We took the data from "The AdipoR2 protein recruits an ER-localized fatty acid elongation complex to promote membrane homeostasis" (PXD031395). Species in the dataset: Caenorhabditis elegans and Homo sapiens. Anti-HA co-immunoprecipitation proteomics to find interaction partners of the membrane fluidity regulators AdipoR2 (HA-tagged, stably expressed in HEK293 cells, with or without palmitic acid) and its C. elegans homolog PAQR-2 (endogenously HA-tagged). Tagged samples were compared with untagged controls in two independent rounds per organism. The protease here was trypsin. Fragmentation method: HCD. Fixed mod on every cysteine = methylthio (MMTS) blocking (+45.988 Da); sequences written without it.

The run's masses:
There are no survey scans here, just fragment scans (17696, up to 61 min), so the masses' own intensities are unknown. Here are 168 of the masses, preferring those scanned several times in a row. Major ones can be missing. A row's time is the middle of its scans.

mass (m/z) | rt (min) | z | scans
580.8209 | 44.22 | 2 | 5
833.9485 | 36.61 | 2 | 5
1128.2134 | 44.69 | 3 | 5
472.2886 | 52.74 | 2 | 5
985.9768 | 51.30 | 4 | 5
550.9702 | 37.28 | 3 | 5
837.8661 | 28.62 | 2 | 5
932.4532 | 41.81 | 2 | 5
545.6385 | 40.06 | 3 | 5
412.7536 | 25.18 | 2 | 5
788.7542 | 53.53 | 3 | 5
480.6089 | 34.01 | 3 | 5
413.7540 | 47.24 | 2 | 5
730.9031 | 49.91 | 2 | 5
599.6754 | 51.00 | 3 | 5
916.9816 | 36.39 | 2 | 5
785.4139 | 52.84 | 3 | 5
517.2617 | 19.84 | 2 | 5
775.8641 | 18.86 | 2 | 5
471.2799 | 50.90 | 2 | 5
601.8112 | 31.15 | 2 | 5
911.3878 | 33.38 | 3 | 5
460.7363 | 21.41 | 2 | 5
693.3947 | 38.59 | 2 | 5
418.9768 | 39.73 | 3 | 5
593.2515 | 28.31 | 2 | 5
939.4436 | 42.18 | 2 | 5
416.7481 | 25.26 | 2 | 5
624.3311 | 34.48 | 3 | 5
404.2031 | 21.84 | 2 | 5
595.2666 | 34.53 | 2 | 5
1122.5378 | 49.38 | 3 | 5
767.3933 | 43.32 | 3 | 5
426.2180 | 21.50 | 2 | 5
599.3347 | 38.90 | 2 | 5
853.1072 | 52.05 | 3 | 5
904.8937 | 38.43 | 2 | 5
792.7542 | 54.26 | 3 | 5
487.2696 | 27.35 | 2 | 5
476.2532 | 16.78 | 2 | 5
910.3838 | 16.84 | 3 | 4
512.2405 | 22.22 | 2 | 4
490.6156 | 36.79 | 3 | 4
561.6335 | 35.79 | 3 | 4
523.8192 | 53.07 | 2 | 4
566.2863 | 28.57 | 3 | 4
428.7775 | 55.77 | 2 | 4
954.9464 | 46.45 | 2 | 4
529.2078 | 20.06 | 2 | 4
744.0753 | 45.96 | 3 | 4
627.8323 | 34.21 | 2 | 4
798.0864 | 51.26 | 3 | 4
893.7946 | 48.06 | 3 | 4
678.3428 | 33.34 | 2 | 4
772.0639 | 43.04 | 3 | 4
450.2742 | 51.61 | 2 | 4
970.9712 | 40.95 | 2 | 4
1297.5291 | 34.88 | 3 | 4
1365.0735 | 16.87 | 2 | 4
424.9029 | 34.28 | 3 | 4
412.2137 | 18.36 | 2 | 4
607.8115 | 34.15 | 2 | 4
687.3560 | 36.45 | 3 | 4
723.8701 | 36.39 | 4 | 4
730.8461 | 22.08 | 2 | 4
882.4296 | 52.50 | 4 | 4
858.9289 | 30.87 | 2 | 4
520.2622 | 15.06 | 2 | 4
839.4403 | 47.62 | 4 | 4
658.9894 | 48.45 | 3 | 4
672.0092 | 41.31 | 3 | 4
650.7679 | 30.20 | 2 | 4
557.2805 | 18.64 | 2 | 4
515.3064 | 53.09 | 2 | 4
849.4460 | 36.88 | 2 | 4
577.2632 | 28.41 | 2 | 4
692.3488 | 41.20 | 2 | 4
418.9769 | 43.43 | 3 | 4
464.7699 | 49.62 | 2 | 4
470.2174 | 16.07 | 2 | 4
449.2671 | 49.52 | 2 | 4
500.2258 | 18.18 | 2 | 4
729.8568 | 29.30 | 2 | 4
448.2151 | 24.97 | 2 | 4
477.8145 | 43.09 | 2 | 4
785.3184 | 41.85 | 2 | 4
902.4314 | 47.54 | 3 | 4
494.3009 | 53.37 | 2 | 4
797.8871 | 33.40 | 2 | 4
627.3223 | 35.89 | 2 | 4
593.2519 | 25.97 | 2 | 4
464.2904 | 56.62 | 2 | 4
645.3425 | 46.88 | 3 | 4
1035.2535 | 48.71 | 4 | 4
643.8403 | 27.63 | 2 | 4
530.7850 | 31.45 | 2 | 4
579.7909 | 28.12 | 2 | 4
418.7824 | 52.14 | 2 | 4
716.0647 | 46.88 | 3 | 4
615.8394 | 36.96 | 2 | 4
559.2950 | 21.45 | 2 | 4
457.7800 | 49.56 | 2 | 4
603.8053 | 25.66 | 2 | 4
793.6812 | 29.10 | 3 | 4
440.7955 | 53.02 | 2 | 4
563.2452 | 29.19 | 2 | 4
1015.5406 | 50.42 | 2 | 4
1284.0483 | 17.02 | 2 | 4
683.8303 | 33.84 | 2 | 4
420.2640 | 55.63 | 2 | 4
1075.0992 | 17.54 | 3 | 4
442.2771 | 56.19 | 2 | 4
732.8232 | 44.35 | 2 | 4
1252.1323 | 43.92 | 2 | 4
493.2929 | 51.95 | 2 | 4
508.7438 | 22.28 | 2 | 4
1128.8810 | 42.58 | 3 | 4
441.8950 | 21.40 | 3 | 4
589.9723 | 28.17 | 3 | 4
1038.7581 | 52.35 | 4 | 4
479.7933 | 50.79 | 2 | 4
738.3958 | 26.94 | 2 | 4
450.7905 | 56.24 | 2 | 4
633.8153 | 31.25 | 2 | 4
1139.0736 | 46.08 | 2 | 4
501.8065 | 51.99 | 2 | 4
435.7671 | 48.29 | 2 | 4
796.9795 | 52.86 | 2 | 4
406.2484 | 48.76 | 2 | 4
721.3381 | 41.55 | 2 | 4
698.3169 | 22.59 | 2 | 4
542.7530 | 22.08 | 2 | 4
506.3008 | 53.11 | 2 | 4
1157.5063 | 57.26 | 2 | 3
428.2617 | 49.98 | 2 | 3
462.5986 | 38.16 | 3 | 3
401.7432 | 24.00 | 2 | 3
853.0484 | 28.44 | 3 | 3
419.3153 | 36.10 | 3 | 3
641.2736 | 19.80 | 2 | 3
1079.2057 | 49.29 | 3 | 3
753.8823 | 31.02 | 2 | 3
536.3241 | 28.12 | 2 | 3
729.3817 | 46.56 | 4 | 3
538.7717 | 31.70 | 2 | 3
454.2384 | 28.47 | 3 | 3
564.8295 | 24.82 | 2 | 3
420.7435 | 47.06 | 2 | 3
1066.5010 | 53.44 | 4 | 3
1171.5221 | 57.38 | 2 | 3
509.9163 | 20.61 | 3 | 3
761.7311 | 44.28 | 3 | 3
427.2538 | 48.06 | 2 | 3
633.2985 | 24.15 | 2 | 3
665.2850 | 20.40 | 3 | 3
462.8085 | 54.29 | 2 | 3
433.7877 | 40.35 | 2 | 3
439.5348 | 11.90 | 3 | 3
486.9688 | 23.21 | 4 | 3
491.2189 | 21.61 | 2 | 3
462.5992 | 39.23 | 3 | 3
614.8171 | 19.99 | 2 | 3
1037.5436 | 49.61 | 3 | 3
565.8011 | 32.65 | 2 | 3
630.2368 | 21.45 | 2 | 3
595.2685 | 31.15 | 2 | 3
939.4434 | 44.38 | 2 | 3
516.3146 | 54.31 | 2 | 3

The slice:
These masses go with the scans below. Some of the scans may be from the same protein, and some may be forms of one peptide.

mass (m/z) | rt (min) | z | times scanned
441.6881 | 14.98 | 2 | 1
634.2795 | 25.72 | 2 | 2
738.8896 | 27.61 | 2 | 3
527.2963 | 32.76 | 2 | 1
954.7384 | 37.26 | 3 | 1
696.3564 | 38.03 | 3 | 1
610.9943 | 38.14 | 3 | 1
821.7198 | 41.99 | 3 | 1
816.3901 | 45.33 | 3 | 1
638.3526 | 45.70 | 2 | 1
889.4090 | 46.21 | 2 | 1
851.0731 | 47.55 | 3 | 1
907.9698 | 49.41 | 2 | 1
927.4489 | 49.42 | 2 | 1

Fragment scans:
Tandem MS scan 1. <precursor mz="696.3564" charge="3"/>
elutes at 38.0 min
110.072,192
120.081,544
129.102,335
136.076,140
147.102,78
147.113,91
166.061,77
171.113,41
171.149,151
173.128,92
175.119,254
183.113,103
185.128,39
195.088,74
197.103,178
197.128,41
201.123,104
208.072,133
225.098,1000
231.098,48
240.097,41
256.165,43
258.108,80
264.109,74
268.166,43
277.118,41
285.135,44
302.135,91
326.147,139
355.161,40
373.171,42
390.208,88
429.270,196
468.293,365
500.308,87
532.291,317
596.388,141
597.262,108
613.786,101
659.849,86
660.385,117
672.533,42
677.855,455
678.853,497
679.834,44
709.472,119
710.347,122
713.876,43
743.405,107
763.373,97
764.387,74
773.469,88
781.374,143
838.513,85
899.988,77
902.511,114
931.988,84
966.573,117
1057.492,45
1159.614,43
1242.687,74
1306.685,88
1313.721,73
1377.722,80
Assignment: SHTEAALAFEQELKPLM[+15.9949]R - firm, 99%
Source protein: SH2 domain-containing protein 3A (SH2D3A, Q9BRG2)
Fragment matches: 110.072 [imm(H)], 120.081 [imm(F)], 175.119 [y1], 185.128 [internal AL], 197.103 [a2], 225.098 [b2], 231.098 [internal TE], 240.097 [internal EQ-18], 256.165 [internal AAL], 258.108 [internal EQ], 277.118 [internal FE], 302.135 [internal TEA], 326.147 [b3], 373.171 [internal TEAA], 468.293 [y4-64], 532.291 [y4], 596.388 [y5-64], 597.262 [b6], 660.385 [y5], 709.472 [y6-64], 710.347 [b7], 763.373 [b8-18], 773.469 [y6], 838.513 [y7-64], 899.988 [y16-64^2], 902.511 [y7], 931.988 [y16^2], 966.573 [y8-64], 1057.492 [b10], 1159.614 [y9], 1242.687 [y10-64], 1306.685 [y10], 1313.721 [y11-64], 1377.722 [y11]

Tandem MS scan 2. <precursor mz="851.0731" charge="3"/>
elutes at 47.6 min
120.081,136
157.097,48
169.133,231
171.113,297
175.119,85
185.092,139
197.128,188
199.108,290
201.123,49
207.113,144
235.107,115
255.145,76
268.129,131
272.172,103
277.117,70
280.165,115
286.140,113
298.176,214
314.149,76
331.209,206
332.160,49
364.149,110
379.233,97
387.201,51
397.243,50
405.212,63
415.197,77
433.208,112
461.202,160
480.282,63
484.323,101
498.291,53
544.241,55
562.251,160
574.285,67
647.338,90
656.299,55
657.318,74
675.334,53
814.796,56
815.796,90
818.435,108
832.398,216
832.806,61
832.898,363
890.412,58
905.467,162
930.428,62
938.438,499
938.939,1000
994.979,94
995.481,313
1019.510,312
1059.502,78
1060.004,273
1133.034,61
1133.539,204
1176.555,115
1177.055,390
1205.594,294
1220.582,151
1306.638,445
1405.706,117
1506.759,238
Assignment: TPSFELPDASERPPTYCELVPR at M+1 - good, 90%
Source protein: SH2 domain-containing protein 3A (SH2D3A, Q9BRG2)
Fragment matches: 120.081 [imm(F)], 171.113 [a2], 175.119 [y1], 199.108 [b2], 255.145 [y2-17], 268.129 [b3-18], 272.172 [y2], 286.140 [b3], 314.149 [internal PSF-18], 332.160 [internal PSF], 364.149 [internal SFE], 405.212 [a4], 415.197 [b4-18], 433.208 [b4], 461.202 [internal PSFE], 484.323 [y4], 544.241 [b5-18], 562.251 [b5], 574.285 [internal PSFEL], 647.338 [a6], 656.299 [internal PDASER], 657.318 [b6-18], 675.334 [b6], 832.398 [y14^2], 832.898 [y14^2 M+1], 938.438 [y16^2], 938.939 [y16^2 M+1], 994.979 [y17^2], 995.481 [y17^2 M+1], 1059.502 [y18^2], 1060.004 [y18^2 M+1], 1133.034 [y19^2], 1133.539 [y19^2 M+1], 1176.555 [y20^2], 1177.055 [y20^2 M+1], 1220.582 [y10]

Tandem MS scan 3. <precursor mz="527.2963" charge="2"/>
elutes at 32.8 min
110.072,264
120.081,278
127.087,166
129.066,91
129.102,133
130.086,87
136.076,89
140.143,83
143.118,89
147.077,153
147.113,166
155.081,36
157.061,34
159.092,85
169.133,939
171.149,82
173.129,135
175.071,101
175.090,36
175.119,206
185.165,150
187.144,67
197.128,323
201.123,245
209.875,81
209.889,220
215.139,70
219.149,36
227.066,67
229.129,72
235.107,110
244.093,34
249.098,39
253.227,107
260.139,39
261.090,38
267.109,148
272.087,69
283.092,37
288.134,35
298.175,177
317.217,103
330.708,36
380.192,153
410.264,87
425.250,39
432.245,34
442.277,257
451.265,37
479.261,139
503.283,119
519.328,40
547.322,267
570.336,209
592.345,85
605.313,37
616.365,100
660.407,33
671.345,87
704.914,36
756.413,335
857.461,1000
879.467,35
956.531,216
Assignment: PVTWQGPLR - firm, 99%
Source protein: SH2 domain-containing protein 3A (SH2D3A, Q9BRG2)
Fragment matches: 127.087 [internal GP-28], 155.081 [internal GP], 159.092 [imm(W)], 169.133 [a2], 173.129 [internal VT-28], 175.119 [y1], 197.128 [b2], 201.123 [internal VT], 260.139 [internal TW-28], 288.134 [internal TW], 298.175 [b3], 425.250 [y4-17], 442.277 [y4], 570.336 [y5], 756.413 [y6], 857.461 [y7], 879.467 [b8], 956.531 [y8]

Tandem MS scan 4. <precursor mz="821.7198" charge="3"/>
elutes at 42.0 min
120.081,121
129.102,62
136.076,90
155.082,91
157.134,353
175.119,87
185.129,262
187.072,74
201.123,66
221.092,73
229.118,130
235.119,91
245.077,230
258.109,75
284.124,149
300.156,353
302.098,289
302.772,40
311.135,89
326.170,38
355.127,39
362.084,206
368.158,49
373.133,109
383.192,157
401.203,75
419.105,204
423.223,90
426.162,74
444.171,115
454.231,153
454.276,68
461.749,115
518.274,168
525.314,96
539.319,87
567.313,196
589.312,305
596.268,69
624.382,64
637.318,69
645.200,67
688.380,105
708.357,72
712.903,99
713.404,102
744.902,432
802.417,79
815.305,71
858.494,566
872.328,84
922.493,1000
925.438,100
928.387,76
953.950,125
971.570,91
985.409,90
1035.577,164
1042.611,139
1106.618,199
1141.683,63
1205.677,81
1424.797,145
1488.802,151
Assignment: ALDEGAGPCDPGEVALPHVAPM[+15.9949]VR - firm, 99%
Source protein: SH2 domain-containing protein 3A (SH2D3A, Q9BRG2)
Fragment matches: 155.082 [internal GP], 157.134 [a2], 175.119 [y1], 185.129 [b2], 187.072 [internal EG], 201.123 [internal LD-28], 229.118 [internal LD], 235.119 [internal PH], 245.077 [internal DE], 258.109 [internal EGA], 284.124 [internal PGE], 300.156 [b3], 302.098 [internal DEG], 362.084 [internal PCD], 373.133 [internal DEGA], 383.192 [internal PGEV], 419.105 [internal GPCD], 454.231 [internal PGEVA], 454.276 [y4-64], 461.749 [y8^2], 518.274 [y4], 525.314 [y5-64], 567.313 [internal PGEVAL], 589.312 [y5], 596.268 [b7-18], 624.382 [y6-64], 645.200 [internal PCDPGE], 688.380 [y6], 712.903 [y14-64^2], 713.404 [y14-64^2 M+1], 744.902 [y14^2], 802.417 [y15^2], 858.494 [y8-64], 922.493 [y8], 925.438 [y17^2], 953.950 [y18^2], 1035.577 [y9], 1042.611 [y10-64], 1106.618 [y10], 1141.683 [y11-64], 1205.677 [y11], 1424.797 [y14-64], 1488.802 [y14]

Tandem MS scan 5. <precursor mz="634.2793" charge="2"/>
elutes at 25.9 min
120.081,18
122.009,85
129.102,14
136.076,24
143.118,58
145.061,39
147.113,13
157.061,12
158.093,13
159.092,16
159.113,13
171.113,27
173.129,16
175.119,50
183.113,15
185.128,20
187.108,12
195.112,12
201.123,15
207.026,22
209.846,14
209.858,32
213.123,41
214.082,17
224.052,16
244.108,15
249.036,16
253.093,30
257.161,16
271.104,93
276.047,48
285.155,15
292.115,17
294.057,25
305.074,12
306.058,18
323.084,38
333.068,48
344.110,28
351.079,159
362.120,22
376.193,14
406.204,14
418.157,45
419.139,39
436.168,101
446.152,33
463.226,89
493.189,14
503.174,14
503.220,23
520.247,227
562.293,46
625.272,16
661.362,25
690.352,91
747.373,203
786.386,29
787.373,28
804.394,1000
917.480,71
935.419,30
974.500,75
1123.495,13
Assignment: GSCGIGGGIGGGSSR - firm, 99%
Source protein: Keratin, type I cytoskeletal 14 (KRT14, P02533) (or a close relative), a common contaminant
Fragment matches: 143.118 [internal GI-28], 145.061 [b2], 158.093 [y1-17], 171.113 [internal GI], 175.119 [y1], 207.026 [internal CG], 276.047 [b3-18], 285.155 [internal GIGG], 294.057 [b3], 323.084 [a4], 333.068 [b4-18], 351.079 [b4], 406.204 [y4], 446.152 [b5-18], 463.226 [y5], 503.174 [b6-18], 503.220 [y6-17], 520.247 [y6], 625.272 [p-18^2], 690.352 [y8], 747.373 [y9], 786.386 [y10-18], 787.373 [y10-17], 804.394 [y10], 917.480 [y11], 974.500 [y12], 1123.495 [y13]

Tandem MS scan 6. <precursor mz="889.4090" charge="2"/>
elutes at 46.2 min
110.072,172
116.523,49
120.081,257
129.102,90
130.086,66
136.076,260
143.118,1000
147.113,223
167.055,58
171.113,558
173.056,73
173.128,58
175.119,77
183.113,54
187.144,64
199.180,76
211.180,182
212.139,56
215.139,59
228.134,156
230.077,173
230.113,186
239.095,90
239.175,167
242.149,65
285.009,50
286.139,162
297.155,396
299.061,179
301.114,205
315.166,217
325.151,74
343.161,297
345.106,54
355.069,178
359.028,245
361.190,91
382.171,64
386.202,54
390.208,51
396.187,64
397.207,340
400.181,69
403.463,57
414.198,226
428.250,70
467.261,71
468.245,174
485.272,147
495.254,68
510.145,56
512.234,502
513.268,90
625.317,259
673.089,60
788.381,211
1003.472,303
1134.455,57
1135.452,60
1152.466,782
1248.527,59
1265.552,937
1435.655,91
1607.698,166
Assignment: AVGDGILCNTYIDSYK - firm, 99%
Source protein: Programmed cell death protein 4 (PDCD4, Q53EL6)
Fragment matches: 129.102 [y1-18], 130.086 [y1-17], 136.076 [imm(Y)], 143.118 [a2], 147.113 [y1], 171.113 [b2], 173.056 [internal GD], 228.134 [b3], 230.077 [internal GDG], 286.139 [internal DGI], 315.166 [a4], 325.151 [b4-18], 343.161 [b4], 382.171 [b5-18], 397.207 [y3], 400.181 [b5], 485.272 [a6], 495.254 [b6-18], 512.234 [y4], 513.268 [b6], 625.317 [y5], 788.381 [y6], 1003.472 [y8], 1134.455 [y9-18], 1135.452 [y9-18 M+1], 1152.466 [y9], 1248.527 [y10-17], 1265.552 [y10], 1435.655 [y12], 1607.698 [y14]

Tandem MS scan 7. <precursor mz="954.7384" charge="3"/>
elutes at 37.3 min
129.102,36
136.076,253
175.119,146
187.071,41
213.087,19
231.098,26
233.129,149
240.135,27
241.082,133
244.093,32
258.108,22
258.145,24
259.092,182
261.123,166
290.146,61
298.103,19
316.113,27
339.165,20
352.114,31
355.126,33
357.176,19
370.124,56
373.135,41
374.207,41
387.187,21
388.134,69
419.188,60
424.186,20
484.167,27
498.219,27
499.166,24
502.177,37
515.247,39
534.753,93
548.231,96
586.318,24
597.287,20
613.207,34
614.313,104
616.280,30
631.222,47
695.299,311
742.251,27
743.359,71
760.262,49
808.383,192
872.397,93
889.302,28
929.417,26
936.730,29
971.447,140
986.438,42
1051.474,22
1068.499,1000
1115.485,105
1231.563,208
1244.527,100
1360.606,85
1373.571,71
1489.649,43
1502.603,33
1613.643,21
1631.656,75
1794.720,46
Assignment: unassigned

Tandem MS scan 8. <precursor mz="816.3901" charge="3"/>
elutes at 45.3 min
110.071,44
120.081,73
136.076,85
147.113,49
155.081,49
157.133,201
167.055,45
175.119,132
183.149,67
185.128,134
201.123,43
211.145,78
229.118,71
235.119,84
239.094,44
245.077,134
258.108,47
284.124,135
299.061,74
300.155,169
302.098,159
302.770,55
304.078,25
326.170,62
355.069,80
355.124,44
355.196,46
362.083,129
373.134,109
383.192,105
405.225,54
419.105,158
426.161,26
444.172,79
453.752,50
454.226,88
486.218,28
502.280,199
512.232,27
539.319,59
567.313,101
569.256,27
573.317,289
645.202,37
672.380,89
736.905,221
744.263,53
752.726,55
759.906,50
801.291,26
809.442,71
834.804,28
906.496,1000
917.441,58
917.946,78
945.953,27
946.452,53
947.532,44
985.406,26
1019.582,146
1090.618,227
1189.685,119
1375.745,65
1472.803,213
Relative to scan 4, this peptide measures about 15.99 Da lighter. The peaks in common include scan 4's b2, b3 and y1. Moved by the same mass, divided by the ion's charge: scan 4's y4 to 502.280, y5 to 573.317, y6 to 672.380, y8 to 906.496, y8^2 to 453.752.
Assignment: ALDEGAGPCDPGEVALPHVAPMVR - firm, 99%
Source protein: SH2 domain-containing protein 3A (SH2D3A, Q9BRG2)
Fragment matches: 110.071 [imm(H)], 155.081 [internal GP], 157.133 [a2], 175.119 [y1], 183.149 [internal LP-28], 185.128 [b2], 201.123 [internal LD-28], 211.145 [internal LP], 229.118 [internal LD], 235.119 [internal PH], 245.077 [internal DE], 258.108 [internal EGA], 284.124 [internal PGE], 300.155 [b3], 302.098 [internal DEG], 304.078 [internal GPC], 362.083 [internal PCD], 373.134 [internal DEGA], 383.192 [internal PGEV], 405.225 [y3], 419.105 [internal GPCD], 453.752 [y8^2], 454.226 [internal PGEVA], 486.218 [b5], 502.280 [y4], 567.313 [internal PGEVAL], 573.317 [y5], 645.202 [internal PCDPGE], 672.380 [y6], 736.905 [y14^2], 809.442 [y7], 906.496 [y8], 917.441 [y17^2], 917.946 [y17^2 M+1], 945.953 [y18^2], 946.452 [y18^2 M+1], 1019.582 [y9], 1090.618 [y10], 1189.685 [y11], 1375.745 [y13], 1472.803 [y14]

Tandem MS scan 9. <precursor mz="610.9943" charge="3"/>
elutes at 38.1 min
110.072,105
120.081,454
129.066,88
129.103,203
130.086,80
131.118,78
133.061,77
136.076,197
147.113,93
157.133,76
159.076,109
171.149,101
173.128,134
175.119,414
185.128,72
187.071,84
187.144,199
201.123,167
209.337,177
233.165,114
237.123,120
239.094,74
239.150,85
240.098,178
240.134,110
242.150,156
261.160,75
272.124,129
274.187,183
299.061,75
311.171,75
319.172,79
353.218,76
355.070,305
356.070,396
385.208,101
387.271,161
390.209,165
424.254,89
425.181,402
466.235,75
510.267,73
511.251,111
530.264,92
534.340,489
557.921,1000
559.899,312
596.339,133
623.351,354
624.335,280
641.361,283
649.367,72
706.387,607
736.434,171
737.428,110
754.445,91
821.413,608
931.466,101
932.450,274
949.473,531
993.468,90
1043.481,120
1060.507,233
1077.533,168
Assignment: QKAEALLQQN[+0.9840]GDFLVR - firm, 99%
Source protein: SH2 domain-containing protein 3A (SH2D3A, Q9BRG2)
Fragment matches: 120.081 [b2-18^2], 157.133 [internal AL-28], 175.119 [y1], 185.128 [internal AL], 233.165 [internal FL-28], 239.150 [b2-18], 240.134 [b2-17], 242.150 [internal LQ], 261.160 [internal FL], 272.124 [internal AEA], 274.187 [y2], 311.171 [b3-17], 385.208 [internal AEAL], 387.271 [y3], 466.235 [y8-18^2], 510.267 [b5-18], 511.251 [b5-17], 530.264 [y9-18^2], 534.340 [y4], 623.351 [b6-18], 624.335 [b6-17], 641.361 [b6], 649.367 [y5], 706.387 [y6], 736.434 [b7-18], 754.445 [b7], 821.413 [y7], 931.466 [y8-18], 932.450 [y8-17], 949.473 [y8], 1060.507 [y9-17], 1077.533 [y9]

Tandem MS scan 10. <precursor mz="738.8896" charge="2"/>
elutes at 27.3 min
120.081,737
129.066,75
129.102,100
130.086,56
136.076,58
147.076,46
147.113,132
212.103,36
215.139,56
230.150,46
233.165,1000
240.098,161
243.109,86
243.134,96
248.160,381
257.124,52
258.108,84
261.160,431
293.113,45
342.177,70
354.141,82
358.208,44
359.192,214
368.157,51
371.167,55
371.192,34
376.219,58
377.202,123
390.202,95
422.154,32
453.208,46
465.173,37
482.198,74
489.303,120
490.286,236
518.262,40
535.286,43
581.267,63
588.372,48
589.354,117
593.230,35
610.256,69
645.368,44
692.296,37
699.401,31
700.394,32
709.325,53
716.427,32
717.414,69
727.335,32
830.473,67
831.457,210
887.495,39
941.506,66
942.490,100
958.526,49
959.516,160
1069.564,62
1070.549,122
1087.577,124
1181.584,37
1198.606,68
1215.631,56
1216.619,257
Assignment: FLEQQNQVLETK - firm, 99%
Source protein: Keratin, type II cytoskeletal 73 (KRT73, Q86Y46) (or a close relative), a common contaminant
Fragment matches: 120.081 [imm(F)], 129.102 [y1-18], 130.086 [y1-17], 147.113 [y1], 215.139 [internal LE-28], 230.150 [y2-18], 233.165 [a2], 240.098 [internal EQ-18], 243.109 [internal QN], 243.134 [internal LE], 248.160 [y2], 257.124 [internal QQ], 258.108 [internal EQ], 261.160 [b2], 342.177 [internal NQV], 359.192 [y3-18], 371.167 [internal QQN], 371.192 [internal LEQ], 377.202 [y3], 390.202 [b3], 490.286 [y4], 518.262 [b4], 535.286 [y9-18^2], 589.354 [y5], 699.401 [y6-18], 700.394 [y6-17], 717.414 [y6], 831.457 [y7], 941.506 [y8-18], 942.490 [y8-17], 959.516 [y8], 1069.564 [y9-18], 1070.549 [y9-17], 1087.577 [y9], 1198.606 [y10-18], 1216.619 [y10]

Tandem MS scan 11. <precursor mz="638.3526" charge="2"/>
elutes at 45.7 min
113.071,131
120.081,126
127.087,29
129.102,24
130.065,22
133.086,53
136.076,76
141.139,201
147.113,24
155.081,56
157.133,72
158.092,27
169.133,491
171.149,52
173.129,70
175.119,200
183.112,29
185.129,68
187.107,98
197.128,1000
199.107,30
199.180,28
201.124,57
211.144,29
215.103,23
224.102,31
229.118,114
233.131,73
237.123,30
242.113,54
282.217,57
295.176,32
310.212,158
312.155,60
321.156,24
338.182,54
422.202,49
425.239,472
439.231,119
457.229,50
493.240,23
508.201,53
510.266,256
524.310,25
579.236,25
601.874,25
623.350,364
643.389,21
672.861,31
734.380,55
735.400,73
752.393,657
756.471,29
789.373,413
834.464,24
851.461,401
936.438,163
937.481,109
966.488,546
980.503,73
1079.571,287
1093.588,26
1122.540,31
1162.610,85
Assignment: LS[-18.0106]LDIEIATYR - fair, 80%; else LSLD[-18.0106]IEIATYR - speculative, 5%
The doubt is over which residue is modified.
Source protein: Keratin, type II cytoskeletal 73 (KRT73, Q86Y46) (or a close relative), a common contaminant
Fragment matches (first sequence): 136.076 [imm(Y)], 158.092 [y1-17], 175.119 [y1], 183.112 [b2], 321.156 [y2-17], 338.182 [y2], 422.202 [y3-17], 439.231 [y3], 493.240 [y4-17], 510.266 [y4], 524.310 [b5], 623.350 [y5], 734.380 [y6-18], 752.393 [y6], 980.503 [y8], 1093.588 [y9], 1162.610 [y10]

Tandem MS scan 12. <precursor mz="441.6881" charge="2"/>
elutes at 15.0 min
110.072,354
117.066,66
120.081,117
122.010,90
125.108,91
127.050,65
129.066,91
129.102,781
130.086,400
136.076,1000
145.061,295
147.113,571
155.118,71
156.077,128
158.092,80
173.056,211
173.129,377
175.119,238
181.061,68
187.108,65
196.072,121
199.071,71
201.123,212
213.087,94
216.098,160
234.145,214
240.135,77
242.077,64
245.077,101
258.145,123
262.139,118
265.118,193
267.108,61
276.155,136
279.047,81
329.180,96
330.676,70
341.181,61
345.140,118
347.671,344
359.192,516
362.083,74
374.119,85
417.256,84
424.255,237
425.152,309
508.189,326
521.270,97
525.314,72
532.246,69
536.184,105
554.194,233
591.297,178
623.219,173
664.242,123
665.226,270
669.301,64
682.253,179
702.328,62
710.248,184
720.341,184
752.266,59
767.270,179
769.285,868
Assignment: LSQECEK - firm, 99%
Source protein: Heat shock 70 kDa protein 4 (HSPA4, P34932)
Fragment matches: 129.102 [y1-18], 130.086 [y1-17], 147.113 [y1], 173.129 [a2], 201.123 [b2], 258.145 [y2-18], 276.155 [y2], 329.180 [b3], 345.140 [internal SQE], 425.152 [y3], 536.184 [y4-18], 554.194 [y4], 664.242 [y5-18], 665.226 [y5-17], 682.253 [y5], 769.285 [y6]

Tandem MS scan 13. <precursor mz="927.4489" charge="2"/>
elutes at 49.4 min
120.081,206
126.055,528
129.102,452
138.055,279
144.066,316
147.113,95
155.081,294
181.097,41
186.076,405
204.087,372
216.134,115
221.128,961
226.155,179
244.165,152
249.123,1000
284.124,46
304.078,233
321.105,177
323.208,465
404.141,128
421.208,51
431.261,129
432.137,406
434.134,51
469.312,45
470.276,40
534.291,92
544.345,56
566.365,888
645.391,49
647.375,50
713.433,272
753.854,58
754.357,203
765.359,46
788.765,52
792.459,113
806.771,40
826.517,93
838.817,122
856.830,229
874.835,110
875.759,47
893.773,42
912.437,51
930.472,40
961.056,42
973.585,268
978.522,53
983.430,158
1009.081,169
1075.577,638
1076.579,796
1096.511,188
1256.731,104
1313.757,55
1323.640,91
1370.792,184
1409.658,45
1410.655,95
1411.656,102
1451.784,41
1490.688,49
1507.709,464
Assignment: TFVPGCQPGEFTLGNIK - firm, 99%
Source protein: Neutrophil gelatinase-associated lipocalin (LCN2, P80188)
Fragment matches: 120.081 [imm(F)], 129.102 [y1-18], 147.113 [y1], 221.128 [a2], 249.123 [b2], 284.124 [internal PGE], 304.078 [internal PGC], 431.261 [y4], 432.137 [internal PGCQ], 544.345 [y5], 645.391 [y6], 753.854 [y14^2], 792.459 [y7], 978.522 [y9], 1075.577 [y10], 1076.579 [y10 M+1], 1409.658 [y13]

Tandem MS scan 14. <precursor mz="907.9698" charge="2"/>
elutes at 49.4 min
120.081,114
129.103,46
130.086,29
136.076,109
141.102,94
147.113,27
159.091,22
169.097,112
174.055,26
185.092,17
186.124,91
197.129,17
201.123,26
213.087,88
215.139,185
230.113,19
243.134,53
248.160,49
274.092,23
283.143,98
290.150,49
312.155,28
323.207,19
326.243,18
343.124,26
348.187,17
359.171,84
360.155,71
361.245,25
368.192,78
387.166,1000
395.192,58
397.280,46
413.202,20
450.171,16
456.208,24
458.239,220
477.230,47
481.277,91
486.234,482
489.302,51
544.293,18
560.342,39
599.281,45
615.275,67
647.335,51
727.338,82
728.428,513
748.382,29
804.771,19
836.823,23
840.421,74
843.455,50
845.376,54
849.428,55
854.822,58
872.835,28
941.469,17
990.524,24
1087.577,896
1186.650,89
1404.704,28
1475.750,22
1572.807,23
Assignment: EIPAW[+31.9898]VPFDPAAQITK - good, 90%
Source protein: Zinc-alpha-2-glycoprotein (AZGP1, P25311)
Fragment matches: 120.081 [imm(F)], 129.103 [y1-18], 130.086 [y1-17], 147.113 [y1], 159.091 [imm(W)], 215.139 [a2], 243.134 [b2], 248.160 [y2], 360.155 [internal PFD], 361.245 [y3], 368.192 [internal PAAQ], 387.166 [internal PAW[+31.9898]], 481.277 [internal PAAQI], 486.234 [internal PAW[+31.9898]V], 489.302 [y4], 544.293 [y10^2], 560.342 [y5], 599.281 [internal PFDPAA], 728.428 [y7], 843.455 [y8], 990.524 [y9], 1087.577 [y10], 1186.650 [y11], 1404.704 [y12], 1475.750 [y13], 1572.807 [y14]

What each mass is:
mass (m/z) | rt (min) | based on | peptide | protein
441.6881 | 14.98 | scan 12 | LSQECEK | HSPA4
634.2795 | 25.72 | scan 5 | GSCGIGGGIGGGSSR | KRT14 (or a close relative), a contaminant
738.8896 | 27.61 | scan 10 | FLEQQNQVLETK | KRT73 (or a close relative), a contaminant
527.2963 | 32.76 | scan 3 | PVTWQGPLR | SH2D3A
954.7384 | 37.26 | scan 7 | not assigned | -
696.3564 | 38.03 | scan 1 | SHTEAALAFEQELKPLM[+15.9949]R | SH2D3A
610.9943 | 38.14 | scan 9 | QKAEALLQQN[+0.9840]GDFLVR | SH2D3A
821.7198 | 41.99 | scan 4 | ALDEGAGPCDPGEVALPHVAPM[+15.9949]VR | SH2D3A
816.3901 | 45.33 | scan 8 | ALDEGAGPCDPGEVALPHVAPMVR | SH2D3A
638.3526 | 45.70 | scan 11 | LS[-18.0106]LDIEIATYR (site uncertain) | KRT73 (or a close relative), a contaminant
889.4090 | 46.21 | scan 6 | AVGDGILCNTYIDSYK | PDCD4
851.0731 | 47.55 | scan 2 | TPSFELPDASERPPTYCELVPR at M+1 | SH2D3A
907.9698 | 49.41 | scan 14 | EIPAW[+31.9898]VPFDPAAQITK | AZGP1
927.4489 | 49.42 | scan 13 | TFVPGCQPGEFTLGNIK | LCN2

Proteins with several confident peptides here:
- Scans 1, 2, 3, 4, 8 and 9: 5 peptides of SH2 domain-containing protein 3A (SH2D3A, Q9BRG2). These scans cover residues 23-38, 113-121, 216-237 and 438-479 of its 576 residues.
- Scans 10 and 11: 2 peptides of Keratin, type II cytoskeletal 73 (KRT73, Q86Y46), a common contaminant. These scans cover residues 152-163 and 425-435 of its 540 residues. 1 of the peptides could also come from a close relative.